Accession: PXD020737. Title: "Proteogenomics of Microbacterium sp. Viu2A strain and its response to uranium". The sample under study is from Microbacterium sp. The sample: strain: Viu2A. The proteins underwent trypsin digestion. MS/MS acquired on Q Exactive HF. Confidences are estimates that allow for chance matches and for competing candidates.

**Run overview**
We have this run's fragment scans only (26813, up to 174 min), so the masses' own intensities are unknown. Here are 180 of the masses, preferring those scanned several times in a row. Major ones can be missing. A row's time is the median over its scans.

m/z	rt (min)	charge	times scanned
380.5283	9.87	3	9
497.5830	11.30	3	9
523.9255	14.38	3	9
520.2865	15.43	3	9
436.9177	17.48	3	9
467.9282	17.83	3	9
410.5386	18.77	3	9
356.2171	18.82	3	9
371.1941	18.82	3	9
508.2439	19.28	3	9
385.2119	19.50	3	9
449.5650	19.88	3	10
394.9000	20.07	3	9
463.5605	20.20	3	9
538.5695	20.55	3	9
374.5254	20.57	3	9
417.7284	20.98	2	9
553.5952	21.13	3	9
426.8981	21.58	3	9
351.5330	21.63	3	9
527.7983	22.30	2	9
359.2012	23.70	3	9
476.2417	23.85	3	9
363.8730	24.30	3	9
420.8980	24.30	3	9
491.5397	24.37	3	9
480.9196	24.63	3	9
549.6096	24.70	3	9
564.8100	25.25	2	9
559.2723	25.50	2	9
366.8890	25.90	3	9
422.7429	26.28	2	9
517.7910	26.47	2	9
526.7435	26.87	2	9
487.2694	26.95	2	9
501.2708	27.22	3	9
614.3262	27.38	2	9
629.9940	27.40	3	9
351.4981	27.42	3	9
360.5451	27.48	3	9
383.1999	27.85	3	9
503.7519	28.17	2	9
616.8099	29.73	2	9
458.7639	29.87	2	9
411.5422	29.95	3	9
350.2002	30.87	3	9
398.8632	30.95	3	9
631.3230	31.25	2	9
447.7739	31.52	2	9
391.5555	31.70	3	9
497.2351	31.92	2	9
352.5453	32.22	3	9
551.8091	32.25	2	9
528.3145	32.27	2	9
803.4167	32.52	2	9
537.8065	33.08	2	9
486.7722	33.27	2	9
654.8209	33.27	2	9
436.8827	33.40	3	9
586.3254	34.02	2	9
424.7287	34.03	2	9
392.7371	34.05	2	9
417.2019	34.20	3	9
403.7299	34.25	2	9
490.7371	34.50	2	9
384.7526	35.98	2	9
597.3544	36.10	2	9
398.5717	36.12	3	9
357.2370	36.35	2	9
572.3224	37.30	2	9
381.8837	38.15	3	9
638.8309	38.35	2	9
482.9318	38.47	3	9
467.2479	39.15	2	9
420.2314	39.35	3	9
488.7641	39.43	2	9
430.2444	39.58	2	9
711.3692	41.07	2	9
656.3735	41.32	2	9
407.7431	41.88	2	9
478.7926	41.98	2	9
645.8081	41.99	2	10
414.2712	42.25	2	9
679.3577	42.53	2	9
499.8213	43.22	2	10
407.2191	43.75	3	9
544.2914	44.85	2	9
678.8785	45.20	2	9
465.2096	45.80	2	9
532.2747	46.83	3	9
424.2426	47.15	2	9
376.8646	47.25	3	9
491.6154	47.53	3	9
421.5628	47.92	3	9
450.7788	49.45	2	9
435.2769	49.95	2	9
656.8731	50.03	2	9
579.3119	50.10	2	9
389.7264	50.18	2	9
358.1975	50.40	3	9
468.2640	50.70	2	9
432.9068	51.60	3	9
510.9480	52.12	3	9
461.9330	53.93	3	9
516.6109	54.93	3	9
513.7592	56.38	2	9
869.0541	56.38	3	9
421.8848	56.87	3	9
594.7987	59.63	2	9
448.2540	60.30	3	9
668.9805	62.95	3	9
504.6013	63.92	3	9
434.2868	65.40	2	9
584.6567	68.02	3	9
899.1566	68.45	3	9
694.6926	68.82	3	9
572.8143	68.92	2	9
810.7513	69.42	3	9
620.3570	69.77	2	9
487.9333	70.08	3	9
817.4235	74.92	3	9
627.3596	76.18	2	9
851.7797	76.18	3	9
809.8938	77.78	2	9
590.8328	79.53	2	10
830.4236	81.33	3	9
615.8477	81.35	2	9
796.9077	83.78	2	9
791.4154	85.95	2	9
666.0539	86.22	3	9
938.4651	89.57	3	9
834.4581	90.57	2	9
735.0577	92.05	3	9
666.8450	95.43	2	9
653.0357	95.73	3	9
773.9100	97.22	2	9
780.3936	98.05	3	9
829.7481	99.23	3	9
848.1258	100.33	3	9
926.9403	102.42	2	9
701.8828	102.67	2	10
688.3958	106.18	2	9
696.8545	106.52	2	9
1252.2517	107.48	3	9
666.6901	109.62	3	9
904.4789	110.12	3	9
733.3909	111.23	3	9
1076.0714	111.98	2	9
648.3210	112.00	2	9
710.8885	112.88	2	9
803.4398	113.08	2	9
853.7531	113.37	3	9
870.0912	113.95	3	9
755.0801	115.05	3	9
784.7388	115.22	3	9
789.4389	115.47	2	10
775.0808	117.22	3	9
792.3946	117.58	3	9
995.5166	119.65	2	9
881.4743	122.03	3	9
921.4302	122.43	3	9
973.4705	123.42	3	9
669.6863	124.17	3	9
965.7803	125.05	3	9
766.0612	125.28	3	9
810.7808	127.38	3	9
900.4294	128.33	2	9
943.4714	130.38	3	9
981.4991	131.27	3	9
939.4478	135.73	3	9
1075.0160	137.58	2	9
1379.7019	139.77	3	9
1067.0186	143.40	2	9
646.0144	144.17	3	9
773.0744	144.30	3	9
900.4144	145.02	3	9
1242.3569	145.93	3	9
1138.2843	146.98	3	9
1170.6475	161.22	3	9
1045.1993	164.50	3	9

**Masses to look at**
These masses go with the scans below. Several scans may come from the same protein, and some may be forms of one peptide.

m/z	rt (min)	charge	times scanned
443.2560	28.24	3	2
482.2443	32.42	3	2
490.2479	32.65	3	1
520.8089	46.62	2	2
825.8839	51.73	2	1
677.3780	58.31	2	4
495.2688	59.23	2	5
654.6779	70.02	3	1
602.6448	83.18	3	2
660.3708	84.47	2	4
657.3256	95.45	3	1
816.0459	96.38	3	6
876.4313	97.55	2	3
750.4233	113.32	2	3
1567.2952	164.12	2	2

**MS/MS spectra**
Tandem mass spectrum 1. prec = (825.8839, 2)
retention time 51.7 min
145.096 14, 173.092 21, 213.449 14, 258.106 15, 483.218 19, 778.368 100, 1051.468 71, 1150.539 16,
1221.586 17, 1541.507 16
Leading candidate: TAADAAVSADPDVEYR, 0.90
Protein: Glycosyltransferase (F6W70_14285, A0AAD3ZY34, Microbacterium maritypicum)
Ion assignments:
m/z 145.096: a2
m/z 173.092: b2
m/z 483.218: b6-H2O
m/z 778.368: y6
m/z 1051.468: y9
m/z 1150.539: y10
m/z 1221.586: y11

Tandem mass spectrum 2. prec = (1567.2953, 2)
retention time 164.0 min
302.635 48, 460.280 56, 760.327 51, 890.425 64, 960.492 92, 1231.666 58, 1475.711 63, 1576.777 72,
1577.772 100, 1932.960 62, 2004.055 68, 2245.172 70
Leading candidate: AFTNDEVLAGLAELITDETGINASEVALEK, 0.60
Protein: Acyl carrier protein (NMQ05_08230, A0ACD4BAD9, Microbacterium maritypicum), if the peptide is right
Ion assignments:
m/z 460.280: y4
m/z 760.327: b7-NH3
m/z 890.425: b8
m/z 960.492: y9
m/z 1231.666: y12
m/z 1475.711: y14
m/z 1576.777: y15
m/z 1577.772: y15 M+1

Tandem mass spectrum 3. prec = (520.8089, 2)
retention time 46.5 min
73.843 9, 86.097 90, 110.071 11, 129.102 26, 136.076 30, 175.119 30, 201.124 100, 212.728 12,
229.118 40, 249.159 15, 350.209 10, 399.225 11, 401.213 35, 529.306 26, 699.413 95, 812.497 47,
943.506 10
Leading candidate: DIIGLKPER, 0.99
Protein: Alanine--tRNA ligase (alaS, A0A4Y4BA70, Microbacterium maritypicum)
Ion assignments:
m/z 86.097: L/I immonium
m/z 175.119: y1
m/z 201.124: a2
m/z 229.118: b2
m/z 350.209: y6²⁺
m/z 399.225: b4
m/z 401.213: y3
m/z 529.306: y4
m/z 699.413: y6
m/z 812.497: y7

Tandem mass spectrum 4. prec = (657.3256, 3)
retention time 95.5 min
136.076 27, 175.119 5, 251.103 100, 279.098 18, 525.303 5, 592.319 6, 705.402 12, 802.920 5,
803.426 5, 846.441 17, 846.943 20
Leading candidate: DYSSLEIDRADLFGNVR, 0.90
Protein: Peptidase M13 (F6W70_01225, A0AAD3X4Q1, Microbacterium maritypicum)
Ion assignments:
m/z 136.076: Y immonium
m/z 175.119: y1
m/z 251.103: a2
m/z 279.098: b2
m/z 592.319: y5
m/z 705.402: y6
m/z 802.920: y14²⁺
m/z 803.426: y14²⁺ M+1
m/z 846.441: y15²⁺
m/z 846.943: y15²⁺ M+1

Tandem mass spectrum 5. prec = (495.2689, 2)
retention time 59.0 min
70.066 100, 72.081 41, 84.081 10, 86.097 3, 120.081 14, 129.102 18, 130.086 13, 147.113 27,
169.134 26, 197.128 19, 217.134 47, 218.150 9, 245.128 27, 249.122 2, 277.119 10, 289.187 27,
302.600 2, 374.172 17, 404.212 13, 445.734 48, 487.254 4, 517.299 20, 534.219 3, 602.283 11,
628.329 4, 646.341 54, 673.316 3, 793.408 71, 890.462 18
Leading candidate: VPFEIDAAK, 0.99
Protein: Small ribosomal subunit protein bS16 (rpsP, A0A4Y4B6K9, Microbacterium maritypicum)
Ion assignments:
m/z 70.066: P immonium
m/z 72.081: V immonium
m/z 84.081: K-NH3 immonium
m/z 86.097: L/I immonium
m/z 120.081: F immonium
m/z 129.102: y1-H2O
m/z 130.086: y1-NH3
m/z 147.113: y1
m/z 169.134: a2
m/z 197.128: b2
m/z 217.134: internal PF-CO
m/z 218.150: y2
m/z 245.128: internal PF
m/z 249.122: internal FE-CO
m/z 277.119: internal FE
m/z 289.187: y3
m/z 374.172: internal PFE
m/z 404.212: y4
m/z 445.734: y8²⁺
m/z 487.254: internal PFEI
m/z 517.299: y5
m/z 602.283: internal PFEID
m/z 628.329: y6-H2O
m/z 646.341: y6
m/z 673.316: internal PFEIDA
m/z 793.408: y7
m/z 890.462: y8

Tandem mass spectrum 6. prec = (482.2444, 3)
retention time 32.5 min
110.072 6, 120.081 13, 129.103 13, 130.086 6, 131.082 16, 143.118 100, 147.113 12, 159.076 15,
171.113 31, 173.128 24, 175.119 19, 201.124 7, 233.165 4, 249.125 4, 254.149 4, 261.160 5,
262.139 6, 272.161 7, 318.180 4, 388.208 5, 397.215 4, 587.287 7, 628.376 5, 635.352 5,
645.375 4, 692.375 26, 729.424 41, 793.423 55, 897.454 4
Leading candidate: ASIFEHDRNIDK, 0.99
Protein: Peptidase M13 (F6W70_01225, A0AAD3X4Q1, Microbacterium maritypicum)
Ion assignments:
m/z 110.072: H immonium
m/z 120.081: F immonium
m/z 129.103: y1-H2O
m/z 130.086: y1-NH3
m/z 131.082: a2
m/z 147.113: y1
m/z 159.076: b2
m/z 254.149: b3-H2O
m/z 262.139: y2
m/z 272.161: b3
m/z 587.287: y9²⁺
m/z 645.375: y5
m/z 897.454: y7

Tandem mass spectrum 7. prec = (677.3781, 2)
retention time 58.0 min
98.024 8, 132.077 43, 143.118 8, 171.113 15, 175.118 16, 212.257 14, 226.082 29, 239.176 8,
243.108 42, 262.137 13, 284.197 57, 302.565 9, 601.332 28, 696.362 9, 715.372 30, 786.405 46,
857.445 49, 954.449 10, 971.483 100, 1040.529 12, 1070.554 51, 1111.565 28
Leading candidate: GLIVNAANPETVR, 0.99
Protein: Acetylornithine transaminase (F6W70_15670, A0AAD3X1Z7, Microbacterium maritypicum)
Ion assignments:
m/z 143.118: a2
m/z 171.113: b2
m/z 175.118: y1
m/z 284.197: b3
m/z 601.332: y5
m/z 715.372: y6
m/z 786.405: y7
m/z 857.445: y8
m/z 954.449: y9-NH3
m/z 971.483: y9
m/z 1070.554: y10

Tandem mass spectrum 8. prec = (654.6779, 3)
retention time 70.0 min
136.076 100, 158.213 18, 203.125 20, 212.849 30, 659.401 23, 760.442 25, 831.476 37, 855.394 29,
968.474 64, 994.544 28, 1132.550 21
Leading candidate: DSNERVPGIYATGWIKR, 0.90
Protein: ferredoxin--NADP(+) reductase (PWF71_13845, A0AAJ5SKX8, Microbacterium maritypicum)
Ion assignments:
m/z 136.076: Y immonium
m/z 659.401: y5
m/z 760.442: y6
m/z 831.476: y7
m/z 855.394: b8
m/z 968.474: b9
m/z 994.544: y8

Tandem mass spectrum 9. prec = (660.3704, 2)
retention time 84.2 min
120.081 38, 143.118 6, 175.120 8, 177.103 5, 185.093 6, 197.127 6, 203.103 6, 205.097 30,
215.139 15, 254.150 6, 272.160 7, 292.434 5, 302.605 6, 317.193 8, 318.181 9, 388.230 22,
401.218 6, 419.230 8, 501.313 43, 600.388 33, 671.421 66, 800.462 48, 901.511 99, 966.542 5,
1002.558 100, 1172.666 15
Leading candidate: FGITTEAVIAAAR, 0.99
Protein: Transketolase (F6W70_09390, A0AAD4A0F8, Microbacterium maritypicum)
Ion assignments:
m/z 120.081: F immonium
m/z 175.120: y1
m/z 177.103: a2
m/z 185.093: internal TT-H2O
m/z 197.127: internal IT-H2O
m/z 203.103: internal TT
m/z 205.097: b2
m/z 215.139: internal IT
m/z 254.150: internal GIT-H2O
m/z 272.160: internal GIT
m/z 317.193: y3
m/z 318.181: b3
m/z 388.230: y4
m/z 401.218: b4-H2O
m/z 419.230: b4
m/z 501.313: y5
m/z 600.388: y6
m/z 671.421: y7
m/z 800.462: y8
m/z 901.511: y9
m/z 1002.558: y10
m/z 1172.666: y12

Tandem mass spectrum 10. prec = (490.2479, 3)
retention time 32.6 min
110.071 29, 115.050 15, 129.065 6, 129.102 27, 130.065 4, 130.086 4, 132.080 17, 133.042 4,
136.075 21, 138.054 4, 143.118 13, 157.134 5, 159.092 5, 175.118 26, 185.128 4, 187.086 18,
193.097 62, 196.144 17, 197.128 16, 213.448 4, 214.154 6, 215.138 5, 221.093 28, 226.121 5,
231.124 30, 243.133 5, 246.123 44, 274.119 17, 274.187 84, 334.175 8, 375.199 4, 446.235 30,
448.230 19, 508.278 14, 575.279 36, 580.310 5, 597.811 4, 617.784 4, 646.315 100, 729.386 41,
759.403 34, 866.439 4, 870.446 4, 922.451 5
Leading candidate: SWAEKHPSVGDVR via the M+1 peak, 0.99
Protein: Aspartate aminotransferase family protein (F6W70_04275, A0AAD3X5C3, Microbacterium maritypicum)
Ion assignments:
m/z 110.071: H immonium
m/z 159.092: W immonium
m/z 175.118: y1
m/z 246.123: a2
m/z 274.119: b2
m/z 274.187: y2
m/z 375.199: y10³⁺
m/z 446.235: y4
m/z 597.811: y11²⁺
m/z 729.386: y7
m/z 866.439: y8

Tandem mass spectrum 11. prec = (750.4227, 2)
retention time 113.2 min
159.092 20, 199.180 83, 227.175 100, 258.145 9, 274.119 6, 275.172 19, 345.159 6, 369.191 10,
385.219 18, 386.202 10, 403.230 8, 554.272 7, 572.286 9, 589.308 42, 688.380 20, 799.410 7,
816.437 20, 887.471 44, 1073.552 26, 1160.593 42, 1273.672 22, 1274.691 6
Leading candidate: LLLSWAQVWQQK, 0.99
Protein: Peptidase M13 (F6W70_01225, A0AAD3X4Q1, Microbacterium maritypicum)
Ion assignments:
m/z 159.092: W immonium
m/z 199.180: a2
m/z 227.175: b2
m/z 258.145: y2-NH3
m/z 274.119: internal SW
m/z 275.172: y2
m/z 385.219: y3-H2O
m/z 386.202: y3-NH3
m/z 403.230: y3
m/z 572.286: y4-NH3
m/z 589.308: y4
m/z 688.380: y5
m/z 799.410: y6-NH3
m/z 816.437: y6
m/z 887.471: y7
m/z 1073.552: y8
m/z 1160.593: y9
m/z 1273.672: y10

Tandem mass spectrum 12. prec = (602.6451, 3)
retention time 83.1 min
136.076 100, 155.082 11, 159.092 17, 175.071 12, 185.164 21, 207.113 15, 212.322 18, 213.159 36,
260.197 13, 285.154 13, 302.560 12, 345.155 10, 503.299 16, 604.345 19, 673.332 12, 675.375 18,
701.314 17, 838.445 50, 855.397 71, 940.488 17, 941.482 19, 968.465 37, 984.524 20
Relative to scan 8, this peptide measures about 156.10 Da lighter. Recurring here: that scan's b8 and b9. Moved by the same mass: that scan's y5 to 503.299 (y4 here), y6 to 604.345 (y5 here), y7 to 675.375 (y6 here), y8 to 838.445 (y7 here).
Leading candidate: DSNERVPGIYATGWIK, 0.90
Protein: ferredoxin--NADP(+) reductase (PWF71_13845, A0AAJ5SKX8, Microbacterium maritypicum)
Ion assignments:
m/z 136.076: Y immonium
m/z 155.082: internal PG
m/z 159.092: W immonium
m/z 175.071: a2
m/z 260.197: y2
m/z 345.155: internal TGW
m/z 503.299: y4
m/z 604.345: y5
m/z 675.375: y6
m/z 701.314: b6
m/z 838.445: y7
m/z 855.397: b8
m/z 940.488: a9
m/z 968.465: b9

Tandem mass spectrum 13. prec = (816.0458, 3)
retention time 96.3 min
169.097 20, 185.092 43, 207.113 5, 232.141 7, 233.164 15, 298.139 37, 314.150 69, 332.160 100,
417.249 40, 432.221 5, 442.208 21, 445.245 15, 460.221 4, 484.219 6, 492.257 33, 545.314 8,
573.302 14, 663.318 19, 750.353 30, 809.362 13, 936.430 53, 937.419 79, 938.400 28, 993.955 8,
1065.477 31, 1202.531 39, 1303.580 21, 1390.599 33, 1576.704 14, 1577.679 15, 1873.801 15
Leading candidate: GAPSFIPAEWSTHEWSGNPYGR, 0.99
Protein: Transketolase (F6W70_09390, A0AAD4A0F8, Microbacterium maritypicum)
Ion assignments:
m/z 169.097: internal AP
m/z 185.092: internal PS
m/z 232.141: y2
m/z 298.139: internal PAE
m/z 332.160: y6²⁺
m/z 432.221: a5
m/z 442.208: b5-H2O
m/z 445.245: internal PSFI
m/z 460.221: b5
m/z 484.219: internal PAEW
m/z 492.257: y4
m/z 573.302: b6
m/z 663.318: y6
m/z 750.353: y7
m/z 936.430: y8
m/z 937.419: y16²⁺
m/z 993.955: y17²⁺
m/z 1065.477: y9
m/z 1202.531: y10
m/z 1303.580: y11
m/z 1390.599: y12
m/z 1576.704: y13
m/z 1873.801: y16

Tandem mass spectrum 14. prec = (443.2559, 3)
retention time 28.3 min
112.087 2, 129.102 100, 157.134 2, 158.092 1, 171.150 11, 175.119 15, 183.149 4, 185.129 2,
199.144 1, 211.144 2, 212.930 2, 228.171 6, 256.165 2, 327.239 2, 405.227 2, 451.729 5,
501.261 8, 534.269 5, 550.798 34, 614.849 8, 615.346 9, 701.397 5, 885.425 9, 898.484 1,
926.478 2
Leading candidate: VKVVPRDEMVR, 0.99
Protein: ferredoxin--NADP(+) reductase (PWF71_13845, A0AAJ5SKX8, Microbacterium maritypicum)
Ion assignments:
m/z 112.087: R-NH3 immonium
m/z 158.092: y1-NH3
m/z 171.150: internal VV-CO
m/z 175.119: y1
m/z 199.144: internal VV
m/z 211.144: b2-NH3
m/z 228.171: b2
m/z 327.239: b3
m/z 405.227: y3
m/z 451.729: y7²⁺
m/z 501.261: y8²⁺
m/z 534.269: y4
m/z 550.798: y9²⁺
m/z 614.849: y10²⁺
m/z 615.346: y10²⁺ M+1
m/z 885.425: y7-NH3

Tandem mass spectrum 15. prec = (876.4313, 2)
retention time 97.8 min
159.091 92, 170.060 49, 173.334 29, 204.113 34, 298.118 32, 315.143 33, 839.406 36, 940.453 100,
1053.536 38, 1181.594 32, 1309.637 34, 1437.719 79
Leading candidate: WQQQQLTSFMAEVR, 0.90
Protein: Cell division initiation protein (MLI01_26730, A0A4Y4B7L8, Microbacterium maritypicum)
Ion assignments:
m/z 159.091: W immonium
m/z 298.118: b2-NH3
m/z 315.143: b2
m/z 839.406: y7
m/z 940.453: y8
m/z 1053.536: y9
m/z 1181.594: y10
m/z 1437.719: y12

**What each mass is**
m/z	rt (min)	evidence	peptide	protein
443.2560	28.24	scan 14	VKVVPRDEMVR	ferredoxin--NADP(+) reductase (A0AAJ5SKX8)
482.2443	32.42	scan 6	ASIFEHDRNIDK	Peptidase M13 (A0AAD3X4Q1)
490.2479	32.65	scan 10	SWAEKHPSVGDVR via the M+1 peak	Aspartate aminotransferase family protein (A0AAD3X5C3)
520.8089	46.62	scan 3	DIIGLKPER	alaS
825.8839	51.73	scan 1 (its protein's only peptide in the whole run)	TAADAAVSADPDVEYR	Glycosyltransferase (A0AAD3ZY34) (rests on one peptide)
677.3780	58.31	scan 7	GLIVNAANPETVR	Acetylornithine transaminase (A0AAD3X1Z7)
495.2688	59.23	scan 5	VPFEIDAAK	rpsP
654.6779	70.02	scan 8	DSNERVPGIYATGWIKR	ferredoxin--NADP(+) reductase (A0AAJ5SKX8)
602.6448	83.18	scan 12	DSNERVPGIYATGWIK	ferredoxin--NADP(+) reductase (A0AAJ5SKX8)
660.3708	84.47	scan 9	FGITTEAVIAAAR	Transketolase (A0AAD4A0F8)
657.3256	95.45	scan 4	DYSSLEIDRADLFGNVR	Peptidase M13 (A0AAD3X4Q1)
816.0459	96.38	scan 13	GAPSFIPAEWSTHEWSGNPYGR	Transketolase (A0AAD4A0F8)
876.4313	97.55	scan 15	WQQQQLTSFMAEVR	Cell division initiation protein (A0A4Y4B7L8)
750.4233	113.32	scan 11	LLLSWAQVWQQK	Peptidase M13 (A0AAD3X4Q1)
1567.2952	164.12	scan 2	AFTNDEVLAGLAELITDETGINASEVALEK (uncertain)	Acyl carrier protein (A0ACD4BAD9), if the peptide is right

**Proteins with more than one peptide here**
- Scans 4, 6 and 11: 3 peptides of Peptidase M13 (F6W70_01225, A0AAD3X4Q1, Microbacterium maritypicum). These scans cover residues 400-416, 418-429 and 588-599 of its 654 residues.
- Scans 8, 12 and 14: 3 peptides of ferredoxin--NADP(+) reductase (PWF71_13845, A0AAJ5SKX8, Microbacterium maritypicum). These scans cover residues 352-368 and 442-452 of its 457 residues.
- Scans 9 and 13: 2 peptides of Transketolase (F6W70_09390, A0AAD4A0F8, Microbacterium maritypicum). These scans cover residues 404-425 and 679-691 of its 703 residues.